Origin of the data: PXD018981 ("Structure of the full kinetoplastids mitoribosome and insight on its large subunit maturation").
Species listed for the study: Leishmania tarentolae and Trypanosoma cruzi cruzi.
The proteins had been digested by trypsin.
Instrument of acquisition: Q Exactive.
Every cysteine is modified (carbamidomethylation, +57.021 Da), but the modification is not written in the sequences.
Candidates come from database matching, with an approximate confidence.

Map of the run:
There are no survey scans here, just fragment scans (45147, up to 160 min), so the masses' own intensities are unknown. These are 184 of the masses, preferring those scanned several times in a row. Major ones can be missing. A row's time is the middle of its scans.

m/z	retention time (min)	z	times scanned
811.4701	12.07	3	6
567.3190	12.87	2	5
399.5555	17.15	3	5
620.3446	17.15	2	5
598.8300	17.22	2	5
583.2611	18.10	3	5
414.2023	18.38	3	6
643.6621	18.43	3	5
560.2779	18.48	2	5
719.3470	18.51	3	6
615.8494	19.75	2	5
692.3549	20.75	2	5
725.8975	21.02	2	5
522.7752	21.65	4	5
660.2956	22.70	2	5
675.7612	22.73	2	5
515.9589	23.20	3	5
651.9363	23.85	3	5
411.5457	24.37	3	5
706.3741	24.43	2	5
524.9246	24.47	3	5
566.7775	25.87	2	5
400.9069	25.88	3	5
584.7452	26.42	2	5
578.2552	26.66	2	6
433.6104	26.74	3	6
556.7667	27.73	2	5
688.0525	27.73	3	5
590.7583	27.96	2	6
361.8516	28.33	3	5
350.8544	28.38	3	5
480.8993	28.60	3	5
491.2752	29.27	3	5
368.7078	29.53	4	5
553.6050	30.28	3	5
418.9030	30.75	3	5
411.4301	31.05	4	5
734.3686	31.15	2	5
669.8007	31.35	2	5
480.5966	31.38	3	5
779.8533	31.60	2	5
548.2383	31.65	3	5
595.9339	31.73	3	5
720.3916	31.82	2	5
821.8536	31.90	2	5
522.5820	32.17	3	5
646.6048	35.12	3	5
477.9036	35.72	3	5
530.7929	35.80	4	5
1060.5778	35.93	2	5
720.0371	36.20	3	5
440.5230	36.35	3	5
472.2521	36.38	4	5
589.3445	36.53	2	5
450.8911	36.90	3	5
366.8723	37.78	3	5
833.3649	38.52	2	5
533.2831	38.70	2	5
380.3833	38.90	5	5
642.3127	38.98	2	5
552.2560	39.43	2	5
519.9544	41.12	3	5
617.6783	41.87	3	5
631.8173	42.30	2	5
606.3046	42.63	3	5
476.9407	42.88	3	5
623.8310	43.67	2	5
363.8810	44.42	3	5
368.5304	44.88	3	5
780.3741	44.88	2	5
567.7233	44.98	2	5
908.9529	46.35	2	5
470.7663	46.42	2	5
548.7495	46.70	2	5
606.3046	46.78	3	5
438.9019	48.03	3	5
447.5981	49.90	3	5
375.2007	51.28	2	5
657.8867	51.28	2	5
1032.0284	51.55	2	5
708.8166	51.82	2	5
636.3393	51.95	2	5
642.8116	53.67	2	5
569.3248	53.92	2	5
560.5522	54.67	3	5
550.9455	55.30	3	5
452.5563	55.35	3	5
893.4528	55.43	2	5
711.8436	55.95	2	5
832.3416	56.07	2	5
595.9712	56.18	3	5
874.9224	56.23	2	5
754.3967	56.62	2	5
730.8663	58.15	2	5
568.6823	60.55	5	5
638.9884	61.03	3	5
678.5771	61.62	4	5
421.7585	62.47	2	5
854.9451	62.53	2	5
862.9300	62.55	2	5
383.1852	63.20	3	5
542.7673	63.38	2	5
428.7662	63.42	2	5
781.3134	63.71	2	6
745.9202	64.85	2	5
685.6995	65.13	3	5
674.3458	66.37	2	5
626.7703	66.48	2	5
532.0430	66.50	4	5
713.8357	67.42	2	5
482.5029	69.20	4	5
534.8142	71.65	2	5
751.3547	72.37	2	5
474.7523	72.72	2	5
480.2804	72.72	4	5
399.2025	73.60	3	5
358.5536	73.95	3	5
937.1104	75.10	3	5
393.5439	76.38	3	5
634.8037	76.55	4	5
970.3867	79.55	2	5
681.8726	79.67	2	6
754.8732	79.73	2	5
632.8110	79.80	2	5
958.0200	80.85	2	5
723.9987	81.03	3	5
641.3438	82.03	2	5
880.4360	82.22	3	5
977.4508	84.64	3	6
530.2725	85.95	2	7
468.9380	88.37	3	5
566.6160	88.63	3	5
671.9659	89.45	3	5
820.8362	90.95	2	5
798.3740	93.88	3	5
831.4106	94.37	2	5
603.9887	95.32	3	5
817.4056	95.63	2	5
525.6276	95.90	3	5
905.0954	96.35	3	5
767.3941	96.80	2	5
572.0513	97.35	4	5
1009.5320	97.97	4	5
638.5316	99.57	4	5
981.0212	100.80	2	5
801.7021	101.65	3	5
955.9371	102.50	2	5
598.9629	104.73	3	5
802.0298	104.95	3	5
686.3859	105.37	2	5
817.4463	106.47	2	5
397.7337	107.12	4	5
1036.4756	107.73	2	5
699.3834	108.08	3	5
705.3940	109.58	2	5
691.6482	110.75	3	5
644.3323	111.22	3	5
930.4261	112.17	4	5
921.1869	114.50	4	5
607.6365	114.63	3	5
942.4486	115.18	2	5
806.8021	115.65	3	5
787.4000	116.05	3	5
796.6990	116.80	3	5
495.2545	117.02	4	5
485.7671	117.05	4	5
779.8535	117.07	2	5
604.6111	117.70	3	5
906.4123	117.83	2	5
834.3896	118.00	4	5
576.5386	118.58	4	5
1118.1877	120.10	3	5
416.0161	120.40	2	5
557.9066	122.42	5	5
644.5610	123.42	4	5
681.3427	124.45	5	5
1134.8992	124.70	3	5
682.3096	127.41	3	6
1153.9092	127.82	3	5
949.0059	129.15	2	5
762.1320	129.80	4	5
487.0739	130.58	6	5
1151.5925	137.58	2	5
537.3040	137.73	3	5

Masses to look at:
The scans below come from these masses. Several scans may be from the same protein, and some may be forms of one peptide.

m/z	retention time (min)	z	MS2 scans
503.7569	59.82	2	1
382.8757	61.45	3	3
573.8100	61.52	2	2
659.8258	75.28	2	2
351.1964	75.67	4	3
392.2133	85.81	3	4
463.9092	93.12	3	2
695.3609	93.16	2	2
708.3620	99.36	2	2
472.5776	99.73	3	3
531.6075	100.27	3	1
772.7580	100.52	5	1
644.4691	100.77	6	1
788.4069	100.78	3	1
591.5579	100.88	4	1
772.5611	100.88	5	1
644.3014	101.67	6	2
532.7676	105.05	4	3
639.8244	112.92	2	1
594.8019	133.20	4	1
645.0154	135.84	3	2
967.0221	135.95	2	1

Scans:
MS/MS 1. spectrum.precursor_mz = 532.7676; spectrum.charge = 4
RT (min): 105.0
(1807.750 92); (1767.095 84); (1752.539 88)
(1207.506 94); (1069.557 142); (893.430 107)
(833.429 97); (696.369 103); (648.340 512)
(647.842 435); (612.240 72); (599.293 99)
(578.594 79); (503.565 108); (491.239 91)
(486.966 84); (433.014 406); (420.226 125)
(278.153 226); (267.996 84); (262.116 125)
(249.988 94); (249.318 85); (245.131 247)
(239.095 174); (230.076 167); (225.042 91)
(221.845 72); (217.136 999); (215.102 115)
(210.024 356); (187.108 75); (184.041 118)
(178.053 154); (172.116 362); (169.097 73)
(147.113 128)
Marked peaks: y1 +K at 147.113 | y2 +M at 278.153 | y4 +AA at 420.226 | y6 +YI at 696.369 | y7 +H at 833.429 | y9 +HV at 1069.557 | y11^2 +PQ at 647.842 | b2 +MI at 245.131 | a2 at 217.136 | y11^2+i at 648.340
Hits: {"MIVDNFNPQHVHYIAAMK": "very likely"}
From: Mitochondrial RNA binding protein 1 (C3747_69g186, A0A2V2WP55, Trypanosoma cruzi)

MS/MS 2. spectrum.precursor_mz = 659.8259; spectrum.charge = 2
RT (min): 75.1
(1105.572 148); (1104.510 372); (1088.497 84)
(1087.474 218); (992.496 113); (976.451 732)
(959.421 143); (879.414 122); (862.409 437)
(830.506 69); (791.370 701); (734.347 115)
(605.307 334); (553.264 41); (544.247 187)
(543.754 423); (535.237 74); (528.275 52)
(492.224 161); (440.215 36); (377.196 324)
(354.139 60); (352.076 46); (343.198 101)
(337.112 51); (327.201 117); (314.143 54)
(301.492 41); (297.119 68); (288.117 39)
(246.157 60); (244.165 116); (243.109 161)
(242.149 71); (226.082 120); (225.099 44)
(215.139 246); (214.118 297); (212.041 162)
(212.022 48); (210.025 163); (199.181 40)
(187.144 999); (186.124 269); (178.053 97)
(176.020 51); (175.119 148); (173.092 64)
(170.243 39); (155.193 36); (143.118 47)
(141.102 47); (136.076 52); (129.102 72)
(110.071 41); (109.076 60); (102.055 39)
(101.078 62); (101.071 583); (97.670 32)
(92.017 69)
Marked peaks: y1 +R at 175.119 | y2 +A at 246.157 | y3 +M at 377.196 | y4 +D at 492.224 | y5 +L at 605.307 | y6 +E at 734.347 | y7 +G at 791.370 | y8 +A at 862.409 | y9 +N at 976.451 | y10 +Q at 1104.510 | b2 +TL at 215.139 | b3 +Q at 343.198 | b5 +NA at 528.275 | y9-17 at 959.421 | y10-17 at 1087.474 | y10-18^2 at 543.754 | y10-17^2 at 544.247 | b4-17 at 440.215 | a2 at 187.144 | int LQ at 242.149 | int QN at 243.109 | int QNA at 314.143 | Imm-Q at 101.071 | Imm-E at 102.055
Hits: {"TLQNAGELDMAR": "near certain"}
From: Mitochondrial RNA binding protein 1 (C3747_69g186, A0A2V2WP55, Trypanosoma cruzi)

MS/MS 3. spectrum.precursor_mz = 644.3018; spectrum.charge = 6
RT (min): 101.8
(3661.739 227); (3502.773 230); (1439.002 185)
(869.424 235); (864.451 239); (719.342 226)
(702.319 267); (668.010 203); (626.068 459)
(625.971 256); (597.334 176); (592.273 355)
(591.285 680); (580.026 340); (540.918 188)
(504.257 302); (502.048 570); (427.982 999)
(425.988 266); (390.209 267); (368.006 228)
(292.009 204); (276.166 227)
Marked peaks: y2 +TR at 276.166 | y3 +N at 390.209 | y4 +N at 504.257 | y5 +S at 591.285 | y6 +Q at 719.342 | y6-17 at 702.319
Hits: {"KVDHFHANNQYQHAWPLLSHDDLGNSDQSNNTR isolated at M+2": "toss-up"}
From: Mitochondrial RNA binding protein 1 (C3747_69g186, A0A2V2WP55, Trypanosoma cruzi), if the peptide is right

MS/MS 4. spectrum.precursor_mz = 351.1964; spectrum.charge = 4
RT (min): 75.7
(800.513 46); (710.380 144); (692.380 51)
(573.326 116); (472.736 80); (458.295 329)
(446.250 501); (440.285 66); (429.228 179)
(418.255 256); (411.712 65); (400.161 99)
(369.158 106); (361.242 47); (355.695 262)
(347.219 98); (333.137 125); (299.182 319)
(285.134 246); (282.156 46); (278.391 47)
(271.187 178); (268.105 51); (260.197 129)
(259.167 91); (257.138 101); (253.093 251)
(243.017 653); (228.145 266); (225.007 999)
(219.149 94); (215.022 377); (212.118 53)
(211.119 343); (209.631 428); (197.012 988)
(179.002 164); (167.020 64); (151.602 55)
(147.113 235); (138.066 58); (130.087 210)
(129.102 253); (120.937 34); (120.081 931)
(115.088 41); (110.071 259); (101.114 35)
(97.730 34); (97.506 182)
Marked peaks: y1 +K at 147.113 | y2 +L at 260.197 | y3 +T at 361.242 | y4 +P at 458.295 | y5 +D at 573.326 | y6 +H at 710.380 | y6^2 at 355.695 | y7^2 +F at 429.228 | b2 +AR at 228.145 | b3 +A at 299.182 | b4 +F at 446.250 | b6 +VF at 692.380 | b8^2 +HD at 472.736 | y1-18 at 129.102 | y1-17 at 130.087 | y4-18 at 440.285 | b2-17 at 211.119 | b3-17 at 282.156 | a3 at 271.187 | a4 at 418.255 | int HD at 253.093 | int FH-28 at 257.138 | int FH at 285.134 | int FHD at 400.161 | Imm-H at 110.071 | Imm-F at 120.081
Hits: {"ARAFVFHDPTLK": "near certain"}
From: Mitochondrial RNA binding protein 1 (C3747_69g186, A0A2V2WP55, Trypanosoma cruzi)

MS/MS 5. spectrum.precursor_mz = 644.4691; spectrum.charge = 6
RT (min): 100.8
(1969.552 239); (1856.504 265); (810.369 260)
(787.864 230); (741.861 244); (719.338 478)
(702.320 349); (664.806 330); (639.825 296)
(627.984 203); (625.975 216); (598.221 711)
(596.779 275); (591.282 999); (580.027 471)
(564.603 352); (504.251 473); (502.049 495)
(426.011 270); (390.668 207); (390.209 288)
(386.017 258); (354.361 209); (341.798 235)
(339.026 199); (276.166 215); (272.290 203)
Marked peaks: y2 +TR at 276.166 | y3 +N at 390.209 | y4 +N at 504.251 | y5 +S at 591.282 | y6 +Q at 719.338 | b13^2 at 810.369 | y6-17 at 702.320
Hits: {"KVDHFHANNQYQHAWPLLSHDDLGNSDQSNNTR isolated at M+3": "toss-up", "KVDHFHAN(+0.98)NQYQHAWPLLSHDDLGNSDQSNNTR isolated at M+2": "long shot", "KVDHFHANN(+0.98)QYQHAWPLLSHDDLGNSDQSNNTR isolated at M+2": "long shot"}
Either deamidation, or the instrument picked a heavier isotope.
From: Mitochondrial RNA binding protein 1 (C3747_69g186, A0A2V2WP55, Trypanosoma cruzi), if the peptide is right

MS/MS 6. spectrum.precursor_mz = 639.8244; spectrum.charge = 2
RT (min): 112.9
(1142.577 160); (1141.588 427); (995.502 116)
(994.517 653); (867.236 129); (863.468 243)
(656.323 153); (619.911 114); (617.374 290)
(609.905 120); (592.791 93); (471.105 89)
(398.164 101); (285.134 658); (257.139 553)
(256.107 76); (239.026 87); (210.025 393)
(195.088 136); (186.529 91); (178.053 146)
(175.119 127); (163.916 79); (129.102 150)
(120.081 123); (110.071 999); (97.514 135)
Marked peaks: y1 +R at 175.119 | y7 at 863.468 | y8 +M at 994.517 | y9 +F at 1141.588 | b2 +HF at 285.134 | b3-18 at 398.164 | a2 at 257.139 | Imm-H at 110.071 | Imm-F at 120.081
Hits: {"HFMNFLSNIR": "very likely"}
From: Mitochondrial RNA binding protein 1 (C3747_69g186, A0A2V2WP55, Trypanosoma cruzi)

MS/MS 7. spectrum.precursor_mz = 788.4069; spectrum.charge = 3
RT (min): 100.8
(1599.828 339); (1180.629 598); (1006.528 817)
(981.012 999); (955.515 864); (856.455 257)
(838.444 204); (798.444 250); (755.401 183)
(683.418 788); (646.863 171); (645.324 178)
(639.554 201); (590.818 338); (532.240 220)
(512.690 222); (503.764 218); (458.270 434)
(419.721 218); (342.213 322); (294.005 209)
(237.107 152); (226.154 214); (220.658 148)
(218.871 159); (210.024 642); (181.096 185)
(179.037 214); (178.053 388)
Marked peaks: y4 at 458.270 | y6 +PK at 683.418 | y6^2 at 342.213 | y7 +D at 798.444 | y11 at 1180.629 | y11^2 at 590.818
Hits: {"YCTELKFLQPGEVDPKPVSR": "toss-up"}
From: Mitochondrial RNA binding protein 1 (C3747_69g186, A0A2V2WP55, Trypanosoma cruzi), if the peptide is right

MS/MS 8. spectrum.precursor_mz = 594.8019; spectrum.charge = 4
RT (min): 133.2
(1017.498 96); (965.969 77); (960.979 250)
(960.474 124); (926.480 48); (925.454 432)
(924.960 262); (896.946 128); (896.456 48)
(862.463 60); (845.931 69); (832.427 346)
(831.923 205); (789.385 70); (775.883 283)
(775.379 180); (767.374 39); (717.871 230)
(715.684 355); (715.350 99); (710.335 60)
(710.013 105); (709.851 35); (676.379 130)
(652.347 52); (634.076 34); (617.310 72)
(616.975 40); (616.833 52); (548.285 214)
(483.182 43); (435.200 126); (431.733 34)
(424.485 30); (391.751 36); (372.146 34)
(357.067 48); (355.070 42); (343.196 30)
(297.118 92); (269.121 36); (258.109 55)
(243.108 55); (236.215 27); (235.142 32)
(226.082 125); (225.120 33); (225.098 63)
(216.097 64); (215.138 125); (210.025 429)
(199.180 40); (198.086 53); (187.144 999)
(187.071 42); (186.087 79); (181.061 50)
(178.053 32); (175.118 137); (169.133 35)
Against scan 2, this peptide measures about 1057.54 Da heavier. The peaks in common include scan 2's b2, b3 and y1.
Marked peaks: y1 +R at 175.118 | y3 +ME at 435.200 | y4 +I at 548.285 | y5 +K at 676.379 | y6 +W at 862.463 | y6^2 at 431.733 | y9^2 +RDV at 616.833 | y10^2 +A at 652.347 | y11^2 +M at 717.871 | y12^2 +D at 775.379 | y13^2 +L at 831.923 | y14^2 +E at 896.456 | y15^2 +G at 924.960 | y15^3 at 616.975 | y16^2 +A at 960.474 | y17^2 +N at 1017.498 | b2 +TL at 215.138 | b3 +Q at 343.196 | a2 at 187.144 | int NA at 186.087 | int GE at 187.071 | int QN at 243.108 | int AGE at 258.109 | y15^3+i at 617.310 | y12^2+i at 775.883 | y13^2+i at 832.427 | y15^2+i at 925.454 | y16^2+i at 960.979
Hits: {"TLQNAGELDMARDVWKIMER": "near certain"}
From: Mitochondrial RNA binding protein 1 (C3747_69g186, A0A2V2WP55, Trypanosoma cruzi)

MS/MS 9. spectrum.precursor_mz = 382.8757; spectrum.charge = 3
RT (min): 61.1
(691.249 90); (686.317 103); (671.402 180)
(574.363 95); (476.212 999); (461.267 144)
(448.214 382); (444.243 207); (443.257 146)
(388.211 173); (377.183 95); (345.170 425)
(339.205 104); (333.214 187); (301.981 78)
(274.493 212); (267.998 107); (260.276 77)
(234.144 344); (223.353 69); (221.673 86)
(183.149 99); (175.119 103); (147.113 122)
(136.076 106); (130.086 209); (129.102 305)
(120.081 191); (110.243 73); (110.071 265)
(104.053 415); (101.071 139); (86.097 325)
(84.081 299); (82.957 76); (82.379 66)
Marked peaks: y1 +K at 147.113 | y2 +S at 234.144 | y3 +V at 333.214 | y4 +Q at 461.267 | y5 +I at 574.363 | y6 +P at 671.402 | b3 +RMG at 345.170 | b4 +M at 476.212 | y1-18 at 129.102 | y1-17 at 130.086 | y4-18 at 443.257 | y4-17 at 444.243 | a4 at 448.214 | Imm-K-17 at 84.081 | Imm-L/I at 86.097 | Imm-Q at 101.071 | Imm-M at 104.053
Hits: {"RMGMPIQVSK": "near certain"}
From: Mitochondrial RNA binding protein 1 (C3747_69g186, A0A2V2WP55, Trypanosoma cruzi)

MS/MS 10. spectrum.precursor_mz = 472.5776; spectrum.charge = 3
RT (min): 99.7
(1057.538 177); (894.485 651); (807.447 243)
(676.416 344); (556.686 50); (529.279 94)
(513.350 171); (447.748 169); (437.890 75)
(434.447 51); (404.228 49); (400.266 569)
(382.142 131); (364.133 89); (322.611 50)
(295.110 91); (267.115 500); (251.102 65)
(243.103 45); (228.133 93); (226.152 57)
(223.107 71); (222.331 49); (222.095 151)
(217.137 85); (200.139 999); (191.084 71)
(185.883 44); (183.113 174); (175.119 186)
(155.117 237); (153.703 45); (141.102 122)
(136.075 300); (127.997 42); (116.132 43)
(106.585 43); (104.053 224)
Marked peaks: y1 +R at 175.119 | y3 +PK at 400.266 | y4 +L at 513.350 | y5 +Y at 676.416 | y6 +M at 807.447 | y6^2 at 404.228 | y7 +S at 894.485 | y7^2 at 447.748 | y8 +Y at 1057.538 | y8^2 at 529.279 | b2 +NI at 228.133 | a2 at 200.139 | int YS-28 at 223.107 | int PK at 226.152 | int YS at 251.102 | int MY-28 at 267.115 | int MY at 295.110 | int MYS-18 at 364.133 | int MYS at 382.142 | Imm-M at 104.053 | Imm-Y at 136.075
Hits: {"NIMYSMYLPKR": "near certain"}
From: Mitochondrial RNA binding protein 1 (C3747_69g186, A0A2V2WP55, Trypanosoma cruzi)

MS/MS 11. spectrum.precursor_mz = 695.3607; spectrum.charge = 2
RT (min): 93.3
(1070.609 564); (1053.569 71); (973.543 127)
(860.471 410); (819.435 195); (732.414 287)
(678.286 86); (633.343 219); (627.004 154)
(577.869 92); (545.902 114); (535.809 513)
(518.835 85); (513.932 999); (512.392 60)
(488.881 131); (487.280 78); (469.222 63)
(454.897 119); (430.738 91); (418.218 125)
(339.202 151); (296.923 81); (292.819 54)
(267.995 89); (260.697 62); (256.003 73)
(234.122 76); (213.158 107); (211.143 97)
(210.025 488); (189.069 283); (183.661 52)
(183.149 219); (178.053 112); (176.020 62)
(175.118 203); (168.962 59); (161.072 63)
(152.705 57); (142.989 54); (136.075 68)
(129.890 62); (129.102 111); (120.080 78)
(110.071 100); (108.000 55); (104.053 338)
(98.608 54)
Marked peaks: y1 +R at 175.118 | y3 +GW at 418.218 | y5 +SK at 633.343 | y6 +V at 732.414 | y7 +Q at 860.471 | y7^2 at 430.738 | y8^2 +I at 487.280 | y9 +P at 1070.609 | y9^2 at 535.809 | b2 +MG at 189.069 | y9-17 at 1053.569 | a2 at 161.072 | int PI-28 at 183.149 | int PI at 211.143 | int PIQ at 339.202 | Imm-M at 104.053
Hits: {"MGMPIQVSKGWR": "near certain"}
From: Mitochondrial RNA binding protein 1 (C3747_69g186, A0A2V2WP55, Trypanosoma cruzi)

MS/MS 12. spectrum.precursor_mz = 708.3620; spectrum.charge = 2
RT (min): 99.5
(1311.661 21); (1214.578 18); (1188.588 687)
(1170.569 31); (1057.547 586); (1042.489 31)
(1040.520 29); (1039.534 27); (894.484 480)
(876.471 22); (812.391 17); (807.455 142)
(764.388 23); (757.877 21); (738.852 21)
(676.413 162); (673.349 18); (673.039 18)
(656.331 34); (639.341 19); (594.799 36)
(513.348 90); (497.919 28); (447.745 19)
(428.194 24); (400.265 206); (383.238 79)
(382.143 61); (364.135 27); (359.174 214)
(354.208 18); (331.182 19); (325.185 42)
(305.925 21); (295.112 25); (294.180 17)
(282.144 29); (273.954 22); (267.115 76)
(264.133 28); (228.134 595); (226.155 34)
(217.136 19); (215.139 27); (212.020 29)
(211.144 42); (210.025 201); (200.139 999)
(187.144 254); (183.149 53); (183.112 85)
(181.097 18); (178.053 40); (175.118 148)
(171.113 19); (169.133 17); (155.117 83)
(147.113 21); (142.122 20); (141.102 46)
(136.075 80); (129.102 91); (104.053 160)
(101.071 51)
The same neutral mass as scan 10, in a different charge state and at about the same time. The peaks in common include that scan's y1, y3, y4, y5, y6, y7, y7^2 and y8.
Marked peaks: y1 +R at 175.118 | y3 +PK at 400.265 | y4 +L at 513.348 | y5 +Y at 676.413 | y6 +M at 807.455 | y7 +S at 894.484 | y7^2 at 447.745 | y8 +Y at 1057.547 | y9 +M at 1188.588 | y9^2 at 594.799 | b2 +NI at 228.134 | b3 +M at 359.174 | y3-17 at 383.238 | y7-18 at 876.471 | y8-18 at 1039.534 | y8-17 at 1040.520 | y9-18 at 1170.569 | a2 at 200.139 | a3 at 331.182 | int LP-28 at 183.149 | int LP at 211.144 | int PK at 226.155 | int MY-28 at 267.115 | int MY at 295.112 | int MYS-18 at 364.135 | int MYS at 382.143 | Imm-M at 104.053 | Imm-Y at 136.075
Hits: {"NIMYSMYLPKR": "near certain"}
From: Mitochondrial RNA binding protein 1 (C3747_69g186, A0A2V2WP55, Trypanosoma cruzi)

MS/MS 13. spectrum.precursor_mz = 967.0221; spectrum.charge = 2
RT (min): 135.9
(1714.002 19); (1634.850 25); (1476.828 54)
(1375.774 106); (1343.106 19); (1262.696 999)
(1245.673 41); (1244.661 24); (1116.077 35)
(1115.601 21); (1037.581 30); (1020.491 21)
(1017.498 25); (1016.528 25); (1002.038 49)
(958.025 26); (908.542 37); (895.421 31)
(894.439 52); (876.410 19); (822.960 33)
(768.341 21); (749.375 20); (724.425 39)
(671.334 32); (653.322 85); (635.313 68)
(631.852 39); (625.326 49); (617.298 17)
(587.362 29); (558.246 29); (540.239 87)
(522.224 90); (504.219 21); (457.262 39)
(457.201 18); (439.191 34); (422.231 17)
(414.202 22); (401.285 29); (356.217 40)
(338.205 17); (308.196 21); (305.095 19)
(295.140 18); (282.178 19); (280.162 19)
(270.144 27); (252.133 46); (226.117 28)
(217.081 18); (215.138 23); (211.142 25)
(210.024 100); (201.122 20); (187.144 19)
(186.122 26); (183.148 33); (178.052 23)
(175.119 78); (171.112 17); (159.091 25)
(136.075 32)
Marked peaks: y1 +R at 175.119 | y3 +LL at 401.285 | y4 +W at 587.362 | y5 +H at 724.425 | y7 +AL at 908.542 | y8 +E at 1037.581 | y10 +PQ at 1262.696 | y10^2 at 631.852 | y11 +I at 1375.774 | y12 +T at 1476.828 | y14^2 +PA at 822.960 | b6 at 457.201 | b7 +T at 558.246 | b8 +I at 671.334 | y10-17 at 1245.673 | b6-18 at 439.191 | b7-18 at 540.239 | b8-18 at 653.322 | int IP-28 at 183.148 | int TI-28 at 187.144 | int IP at 211.142 | int TI at 215.138 | int PQ at 226.117 | int PAT-18 at 252.133 | int PAT at 270.144 | Imm-W at 159.091
Hits: {"SGSGPATIPQEALHWLLR": "near certain"}
From: Mitochondrial RNA binding protein 1 (C3747_69g186, A0A2V2WP55, Trypanosoma cruzi)

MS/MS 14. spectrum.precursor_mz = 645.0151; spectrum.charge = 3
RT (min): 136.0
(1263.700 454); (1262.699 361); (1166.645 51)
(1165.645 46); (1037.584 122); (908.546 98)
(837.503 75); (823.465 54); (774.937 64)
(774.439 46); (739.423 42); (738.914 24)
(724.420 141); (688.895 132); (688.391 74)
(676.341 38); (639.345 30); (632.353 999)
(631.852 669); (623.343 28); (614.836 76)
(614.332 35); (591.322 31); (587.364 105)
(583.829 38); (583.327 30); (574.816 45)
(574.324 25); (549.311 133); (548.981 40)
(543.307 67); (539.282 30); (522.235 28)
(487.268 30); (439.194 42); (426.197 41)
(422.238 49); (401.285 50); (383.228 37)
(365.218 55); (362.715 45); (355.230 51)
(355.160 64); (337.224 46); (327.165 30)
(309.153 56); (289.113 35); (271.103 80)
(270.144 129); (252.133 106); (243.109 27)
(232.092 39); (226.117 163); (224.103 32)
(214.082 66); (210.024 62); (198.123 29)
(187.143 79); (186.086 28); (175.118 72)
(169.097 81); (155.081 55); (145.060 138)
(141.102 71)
Same neutral mass as scan 13, in a different charge state and at about the same time. The peaks in common include that scan's y1, y3, y4, y5, y7, y8, y10 and y10^2.
Marked peaks: y1 +R at 175.118 | y3 +LL at 401.285 | y4 +W at 587.364 | y5 +H at 724.420 | y5^2 at 362.715 | y6 +L at 837.503 | y7 +A at 908.546 | y8 +E at 1037.584 | y9 +Q at 1165.645 | y9^2 at 583.327 | y10 +P at 1262.699 | y10^2 at 631.852 | y11^2 +I at 688.391 | y12^2 +T at 738.914 | y13^2 +A at 774.439 | b2 +SG at 145.060 | b3 +S at 232.092 | b4 +G at 289.113 | y9-18^2 at 574.324 | y9-17^2 at 574.816 | y10-17^2 at 623.343 | b3-18 at 214.082 | b4-18 at 271.103 | b6-18 at 439.194 | int PA-28 at 141.102 | int GP at 155.081 | int PA at 169.097 | int PQ-28 at 198.123 | int PQ at 226.117 | int PAT-18 at 252.133 | int PAT at 270.144 | int GPAT at 327.165 | int PQE at 355.160 | int PATI at 383.228 | int PQEA at 426.197 | int PQEAL at 539.282 | int PQEALH at 676.341 | y9^2+i at 583.829 | y10^2+i at 632.353 | y13^2+i at 774.937 | y9+i at 1166.645 | y10+i at 1263.700
Hits: {"SGSGPATIPQEALHWLLR": "near certain"}
From: Mitochondrial RNA binding protein 1 (C3747_69g186, A0A2V2WP55, Trypanosoma cruzi)

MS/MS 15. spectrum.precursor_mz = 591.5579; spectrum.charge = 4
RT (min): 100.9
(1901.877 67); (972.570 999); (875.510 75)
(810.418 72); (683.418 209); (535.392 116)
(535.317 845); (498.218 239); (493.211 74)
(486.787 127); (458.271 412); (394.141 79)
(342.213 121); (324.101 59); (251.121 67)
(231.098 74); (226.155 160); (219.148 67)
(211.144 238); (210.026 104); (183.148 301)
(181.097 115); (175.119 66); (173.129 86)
Marked peaks: y1 +R at 175.119 | y4 +PVS at 458.271 | y6 +PK at 683.418 | y6^2 at 342.213 | b2 +YC at 324.101
Hits: {"YCTELKFLQPGEVDPKPVSR": "toss-up"}
From: Mitochondrial RNA binding protein 1 (C3747_69g186, A0A2V2WP55, Trypanosoma cruzi), if the peptide is right

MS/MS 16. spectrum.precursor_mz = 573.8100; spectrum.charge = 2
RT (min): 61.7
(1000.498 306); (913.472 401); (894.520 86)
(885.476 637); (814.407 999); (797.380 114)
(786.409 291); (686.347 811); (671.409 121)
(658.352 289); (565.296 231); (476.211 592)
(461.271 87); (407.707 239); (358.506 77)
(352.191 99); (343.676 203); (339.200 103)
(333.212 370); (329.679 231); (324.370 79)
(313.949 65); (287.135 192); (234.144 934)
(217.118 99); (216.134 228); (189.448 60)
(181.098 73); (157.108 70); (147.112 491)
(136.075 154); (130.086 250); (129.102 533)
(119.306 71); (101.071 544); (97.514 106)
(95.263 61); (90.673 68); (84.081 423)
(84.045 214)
Same neutral mass as scan 9, in a different charge state. Recurring here: scan 9's b4, y1, y2, y3, y4 and y6.
Marked peaks: y1 +K at 147.112 | y2 +S at 234.144 | y3 +V at 333.212 | y4 +Q at 461.271 | y6 +PI at 671.409 | b4 at 476.211 | b5^2 +P at 287.135 | b6 +I at 686.347 | b6^2 at 343.676 | b7 +Q at 814.407 | b7^2 at 407.707 | b8 +V at 913.472 | b9 +S at 1000.498 | y1-18 at 129.102 | y1-17 at 130.086 | y2-18 at 216.134 | y2-17 at 217.118 | b7-17 at 797.380 | a6 at 658.352 | a7 at 786.409 | a8 at 885.476 | precursor-17^2 at 565.296 | int PIQ at 339.200 | Imm-Q-17 at 84.045 | Imm-K-17 at 84.081 | Imm-Q at 101.071
Hits: {"RMGMPIQVSK": "near certain"}
From: Mitochondrial RNA binding protein 1 (C3747_69g186, A0A2V2WP55, Trypanosoma cruzi)

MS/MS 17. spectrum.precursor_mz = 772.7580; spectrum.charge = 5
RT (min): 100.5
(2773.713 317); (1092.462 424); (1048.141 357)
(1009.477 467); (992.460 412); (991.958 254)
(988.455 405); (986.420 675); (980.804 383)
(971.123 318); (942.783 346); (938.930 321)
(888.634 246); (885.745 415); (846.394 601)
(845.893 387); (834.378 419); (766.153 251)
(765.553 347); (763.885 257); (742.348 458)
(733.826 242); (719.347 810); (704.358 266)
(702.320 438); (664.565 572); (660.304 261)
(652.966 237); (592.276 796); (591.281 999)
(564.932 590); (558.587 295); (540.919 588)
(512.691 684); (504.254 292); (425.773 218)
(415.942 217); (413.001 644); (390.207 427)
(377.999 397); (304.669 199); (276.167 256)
Marked peaks: y2 +TR at 276.167 | y3 +N at 390.207 | y4 +N at 504.254 | y5 +S at 591.281 | y6 +Q at 719.347 | y7 +D at 834.378 | y10 +GNS at 1092.462 | y18^2 at 991.958 | b12^2 at 742.348 | b13^3 +H at 540.919 | b14^2 +A at 846.394 | b22^3 at 885.745 | b26^3 at 1009.477 | y6-17 at 702.320 | b12-17^2 at 733.826 | y18^2+i at 992.460
Hits: {"KVDHFHAN(+0.98)NQYQHAWPLLSHDDLGNSDQSNNTR": "long shot", "KVDHFHANN(+0.98)QYQHAWPLLSHDDLGNSDQSNNTR": "long shot", "KVDHFHANNQYQHAWPLLSHDDLGNSDQSNNTR isolated at M+1": "long shot"}
From: Mitochondrial RNA binding protein 1 (C3747_69g186, A0A2V2WP55, Trypanosoma cruzi), if the peptide is right

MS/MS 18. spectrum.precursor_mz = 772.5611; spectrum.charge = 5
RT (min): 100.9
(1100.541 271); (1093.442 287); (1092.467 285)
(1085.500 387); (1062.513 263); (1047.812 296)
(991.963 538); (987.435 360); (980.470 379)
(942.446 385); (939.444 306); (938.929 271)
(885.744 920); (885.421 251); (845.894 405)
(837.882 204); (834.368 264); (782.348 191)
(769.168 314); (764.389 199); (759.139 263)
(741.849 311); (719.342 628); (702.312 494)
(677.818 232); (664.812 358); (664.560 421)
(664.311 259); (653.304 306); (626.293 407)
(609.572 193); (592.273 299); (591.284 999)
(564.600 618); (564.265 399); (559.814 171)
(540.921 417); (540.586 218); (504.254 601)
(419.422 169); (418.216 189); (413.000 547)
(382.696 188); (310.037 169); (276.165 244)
Marked peaks: y2 +TR at 276.165 | y4 +NN at 504.254 | y5 +S at 591.284 | y6 +Q at 719.342 | y7 +D at 834.368 | y10 +GNS at 1092.467 | y18^2 at 991.963 | b6 at 764.389 | b6^2 at 382.696 | b7^2 +A at 418.216 | b11^2 at 677.818 | b12^2 +Q at 741.849 | b13^3 +H at 540.586 | b14^2 +A at 845.894 | b14^3 at 564.265 | b15^2 +W at 938.929 | b15^3 at 626.293 | b18^2 +PLL at 1100.541 | b22^3 at 885.421 | y6-17 at 702.312 | precursor-17^5 at 769.168 | b13^3+i at 540.921 | b14^3+i at 564.600
Hits: {"KVDHFHANNQYQHAWPLLSHDDLGNSDQSNNTR": "very likely"}
From: Mitochondrial RNA binding protein 1 (C3747_69g186, A0A2V2WP55, Trypanosoma cruzi)

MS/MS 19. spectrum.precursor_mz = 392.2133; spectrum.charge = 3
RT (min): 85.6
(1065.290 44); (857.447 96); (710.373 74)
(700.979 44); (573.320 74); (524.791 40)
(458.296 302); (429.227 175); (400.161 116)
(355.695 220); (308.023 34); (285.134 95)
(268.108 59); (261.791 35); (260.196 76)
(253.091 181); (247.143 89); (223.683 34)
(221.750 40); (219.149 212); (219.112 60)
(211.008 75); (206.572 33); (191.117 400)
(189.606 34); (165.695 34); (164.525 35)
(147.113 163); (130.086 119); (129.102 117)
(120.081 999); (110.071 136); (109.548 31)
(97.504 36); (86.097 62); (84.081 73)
Compared with scan 4, this peptide measures about 227.14 Da lighter. The peaks in common include scan 4's y1, y2, y4, y5, y6, y6^2 and y7^2. Shifted by that mass: that scan's b4 to 219.112 (b2 here).
Marked peaks: y1 +K at 147.113 | y2 +L at 260.196 | y4 +PT at 458.296 | y5 +D at 573.320 | y6 +H at 710.373 | y6^2 at 355.695 | y7 +F at 857.447 | y7^2 at 429.227 | b2 +AF at 219.112 | y1-18 at 129.102 | y1-17 at 130.086 | a2 at 191.117 | int FV-28 at 219.149 | int FV at 247.143 | int HD at 253.091 | int FH at 285.134 | int FHD at 400.161 | Imm-K-17 at 84.081 | Imm-L/I at 86.097 | Imm-H at 110.071 | Imm-F at 120.081
Hits: {"AFVFHDPTLK": "near certain"}
From: Mitochondrial RNA binding protein 1 (C3747_69g186, A0A2V2WP55, Trypanosoma cruzi)

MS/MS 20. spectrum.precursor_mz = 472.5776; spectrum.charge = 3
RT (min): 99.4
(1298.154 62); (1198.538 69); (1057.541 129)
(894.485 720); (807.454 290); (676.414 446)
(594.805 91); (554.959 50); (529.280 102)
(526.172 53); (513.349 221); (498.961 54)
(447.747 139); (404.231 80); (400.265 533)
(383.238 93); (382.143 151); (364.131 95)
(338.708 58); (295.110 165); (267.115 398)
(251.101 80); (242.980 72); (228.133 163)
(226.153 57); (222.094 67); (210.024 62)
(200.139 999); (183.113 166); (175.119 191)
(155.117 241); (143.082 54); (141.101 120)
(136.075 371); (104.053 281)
The same precursor as scan 10 and at about the same time. Shared peaks include scan 10's y4, y5, y6, y6^2, y7, y7^2, y8 and y8^2.
Marked peaks: y1 +R at 175.119 | y3 +PK at 400.265 | y4 +L at 513.349 | y5 +Y at 676.414 | y5^2 at 338.708 | y6 +M at 807.454 | y6^2 at 404.231 | y7 +S at 894.485 | y7^2 at 447.747 | y8 +Y at 1057.541 | y8^2 at 529.280 | y9^2 +M at 594.805 | b2 +NI at 228.133 | y3-17 at 383.238 | a2 at 200.139 | int PK at 226.153 | int YS at 251.101 | int MY-28 at 267.115 | int MY at 295.110 | int MYS-18 at 364.131 | int MYS at 382.143 | Imm-M at 104.053 | Imm-Y at 136.075
Hits: {"NIMYSMYLPKR": "near certain"}
From: Mitochondrial RNA binding protein 1 (C3747_69g186, A0A2V2WP55, Trypanosoma cruzi)

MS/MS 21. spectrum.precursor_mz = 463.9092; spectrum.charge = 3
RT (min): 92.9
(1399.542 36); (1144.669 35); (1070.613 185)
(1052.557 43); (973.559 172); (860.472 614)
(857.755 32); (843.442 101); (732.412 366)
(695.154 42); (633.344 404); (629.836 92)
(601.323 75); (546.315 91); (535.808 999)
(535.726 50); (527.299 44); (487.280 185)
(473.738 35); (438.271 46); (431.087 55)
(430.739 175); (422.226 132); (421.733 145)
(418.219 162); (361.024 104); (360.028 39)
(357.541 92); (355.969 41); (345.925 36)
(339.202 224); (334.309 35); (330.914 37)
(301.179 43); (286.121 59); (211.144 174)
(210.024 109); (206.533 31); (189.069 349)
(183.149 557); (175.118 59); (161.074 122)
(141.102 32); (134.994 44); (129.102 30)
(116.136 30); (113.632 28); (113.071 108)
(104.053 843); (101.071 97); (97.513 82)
Same neutral mass as scan 11, in a different charge state and at about the same time. Shared peaks include that scan's y3, y5, y6, y7, y7^2, y8^2, y9 and y9^2.
Marked peaks: y1 +R at 175.118 | y3 +GW at 418.219 | y4 +K at 546.315 | y5 +S at 633.344 | y6 +V at 732.412 | y7 +Q at 860.472 | y7^2 at 430.739 | y8 +I at 973.559 | y8^2 at 487.280 | y9 +P at 1070.613 | y9^2 at 535.808 | y9^3 at 357.541 | y10^2 +M at 601.323 | y11^2 +G at 629.836 | b2 +MG at 189.069 | y7-17 at 843.442 | y7-18^2 at 421.733 | y7-17^2 at 422.226 | y9-17^2 at 527.299 | a2 at 161.074 | int PI-28 at 183.149 | int PI at 211.144 | int GMP at 286.121 | int PIQ at 339.202 | int PIQV at 438.271 | Imm-Q at 101.071 | Imm-M at 104.053
Hits: {"MGMPIQVSKGWR": "near certain"}
From: Mitochondrial RNA binding protein 1 (C3747_69g186, A0A2V2WP55, Trypanosoma cruzi)

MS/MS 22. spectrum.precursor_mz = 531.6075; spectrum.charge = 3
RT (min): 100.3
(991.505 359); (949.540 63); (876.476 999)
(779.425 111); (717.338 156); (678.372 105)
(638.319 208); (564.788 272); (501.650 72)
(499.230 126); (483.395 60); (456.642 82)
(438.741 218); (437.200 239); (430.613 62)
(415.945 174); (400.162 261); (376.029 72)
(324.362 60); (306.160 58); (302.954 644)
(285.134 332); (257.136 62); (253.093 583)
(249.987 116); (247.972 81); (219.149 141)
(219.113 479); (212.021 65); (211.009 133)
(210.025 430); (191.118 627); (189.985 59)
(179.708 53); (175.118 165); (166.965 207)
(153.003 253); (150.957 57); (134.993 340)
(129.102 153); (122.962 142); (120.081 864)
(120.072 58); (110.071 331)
Compared with scan 19, this peptide measures about 418.18 Da heavier. The peaks in common include scan 19's b2. Shifted by that mass, divided by the ion's charge: that scan's y2 to 678.372 (y5 here), y4 to 876.476 (y7 here), y5 to 991.505 (y8 here), y6^2 to 564.788 (y9^2 here), y7^2 to 638.319 (y10^2 here).
Marked peaks: y1 +R at 175.118 | y2 +M at 306.160 | y3 +M at 437.200 | y5 +LK at 678.372 | y6 +T at 779.425 | y7 +P at 876.476 | y7^2 at 438.741 | y8 +D at 991.505 | y9^2 +H at 564.788 | y10^2 +F at 638.319 | b2 +AF at 219.113 | b6 at 717.338 | a2 at 191.118 | int HD at 253.093 | int FH at 285.134 | int FHD at 400.162 | int VFHD at 499.230 | Imm-H at 110.071 | Imm-F at 120.081
Hits: {"AFVFHDPTLKMMR": "near certain"}
From: Mitochondrial RNA binding protein 1 (C3747_69g186, A0A2V2WP55, Trypanosoma cruzi)

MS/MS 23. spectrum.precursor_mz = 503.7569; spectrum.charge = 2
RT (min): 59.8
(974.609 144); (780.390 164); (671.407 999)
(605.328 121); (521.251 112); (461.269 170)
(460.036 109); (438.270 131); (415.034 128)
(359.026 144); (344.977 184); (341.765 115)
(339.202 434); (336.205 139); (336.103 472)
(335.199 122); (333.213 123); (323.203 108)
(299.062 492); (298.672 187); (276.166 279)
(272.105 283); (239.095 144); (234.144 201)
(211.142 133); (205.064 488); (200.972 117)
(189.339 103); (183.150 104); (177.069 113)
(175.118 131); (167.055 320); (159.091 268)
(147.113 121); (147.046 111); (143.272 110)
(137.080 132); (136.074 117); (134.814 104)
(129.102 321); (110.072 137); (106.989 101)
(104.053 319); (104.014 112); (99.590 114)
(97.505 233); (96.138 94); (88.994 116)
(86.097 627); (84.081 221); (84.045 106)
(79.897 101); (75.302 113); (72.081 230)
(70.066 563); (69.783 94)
Against scan 9, this peptide measures about 140.11 Da lighter. Recurring here: scan 9's y1, y2, y3, y4 and y6. Moved by the same mass: scan 9's b3 to 205.064 (b2 here), b4 to 336.103 (b3 here).
Marked peaks: y1 +K at 147.113 | y2 +S at 234.144 | y3 +V at 333.213 | y4 +Q at 461.269 | y6 +PI at 671.407 | y6^2 at 336.205 | b2 +M(+15.99)G at 205.064 | b3 +M at 336.103 | y1-18 at 129.102 | b3-64 at 272.105 | a2 at 177.069 | int PIQ at 339.202 | int PIQV at 438.270 | Imm-P at 70.066 | Imm-V at 72.081 | Imm-Q-17 at 84.045 | Imm-K-17 at 84.081 | Imm-L/I at 86.097 | Imm-M at 104.053
Hits: {"M(+15.99)GMPIQVSK": "near certain"}
From: Mitochondrial RNA binding protein 1 (C3747_69g186, A0A2V2WP55, Trypanosoma cruzi)

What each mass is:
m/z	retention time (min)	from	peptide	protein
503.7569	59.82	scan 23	M(+15.99)GMPIQVSK	Mitochondrial RNA binding protein 1 (A0A2V2WP55)
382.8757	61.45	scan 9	RMGMPIQVSK	Mitochondrial RNA binding protein 1 (A0A2V2WP55)
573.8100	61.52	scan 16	RMGMPIQVSK	Mitochondrial RNA binding protein 1 (A0A2V2WP55)
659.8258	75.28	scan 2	TLQNAGELDMAR	Mitochondrial RNA binding protein 1 (A0A2V2WP55)
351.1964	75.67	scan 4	ARAFVFHDPTLK	Mitochondrial RNA binding protein 1 (A0A2V2WP55)
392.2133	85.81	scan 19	AFVFHDPTLK	Mitochondrial RNA binding protein 1 (A0A2V2WP55)
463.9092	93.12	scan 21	MGMPIQVSKGWR	Mitochondrial RNA binding protein 1 (A0A2V2WP55)
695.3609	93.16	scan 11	MGMPIQVSKGWR	Mitochondrial RNA binding protein 1 (A0A2V2WP55)
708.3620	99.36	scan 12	NIMYSMYLPKR	Mitochondrial RNA binding protein 1 (A0A2V2WP55)
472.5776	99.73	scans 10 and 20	NIMYSMYLPKR	Mitochondrial RNA binding protein 1 (A0A2V2WP55)
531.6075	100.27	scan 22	AFVFHDPTLKMMR	Mitochondrial RNA binding protein 1 (A0A2V2WP55)
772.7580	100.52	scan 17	KVDHFHAN(+0.98)NQYQHAWPLLSHDDLGNSDQSNNTR (only a guess)	Mitochondrial RNA binding protein 1 (A0A2V2WP55), if the peptide is right
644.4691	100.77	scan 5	KVDHFHANNQYQHAWPLLSHDDLGNSDQSNNTR isolated at M+3 (only a guess)	Mitochondrial RNA binding protein 1 (A0A2V2WP55), if the peptide is right
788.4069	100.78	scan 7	YCTELKFLQPGEVDPKPVSR (uncertain)	Mitochondrial RNA binding protein 1 (A0A2V2WP55), if the peptide is right
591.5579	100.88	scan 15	YCTELKFLQPGEVDPKPVSR (uncertain)	Mitochondrial RNA binding protein 1 (A0A2V2WP55), if the peptide is right
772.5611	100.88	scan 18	KVDHFHANNQYQHAWPLLSHDDLGNSDQSNNTR	Mitochondrial RNA binding protein 1 (A0A2V2WP55)
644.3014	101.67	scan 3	KVDHFHANNQYQHAWPLLSHDDLGNSDQSNNTR isolated at M+2 (only a guess)	Mitochondrial RNA binding protein 1 (A0A2V2WP55), if the peptide is right
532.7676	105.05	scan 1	MIVDNFNPQHVHYIAAMK	Mitochondrial RNA binding protein 1 (A0A2V2WP55)
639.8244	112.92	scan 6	HFMNFLSNIR	Mitochondrial RNA binding protein 1 (A0A2V2WP55)
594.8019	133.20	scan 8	TLQNAGELDMARDVWKIMER	Mitochondrial RNA binding protein 1 (A0A2V2WP55)
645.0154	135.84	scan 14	SGSGPATIPQEALHWLLR	Mitochondrial RNA binding protein 1 (A0A2V2WP55)
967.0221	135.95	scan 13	SGSGPATIPQEALHWLLR	Mitochondrial RNA binding protein 1 (A0A2V2WP55)

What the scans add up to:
- Scans 1, 2, 4, 6, 8, 9, 10, 11, 12, 13, 14, 16, 18, 19, 20, 21, 22 and 23: 13 peptides of Mitochondrial RNA binding protein 1 (C3747_69g186, A0A2V2WP55, Trypanosoma cruzi). These scans cover residues 15-29, 39-95 and 137-202 of its 810 residues. Scans 3, 5, 7, 15 and 17 may belong here too.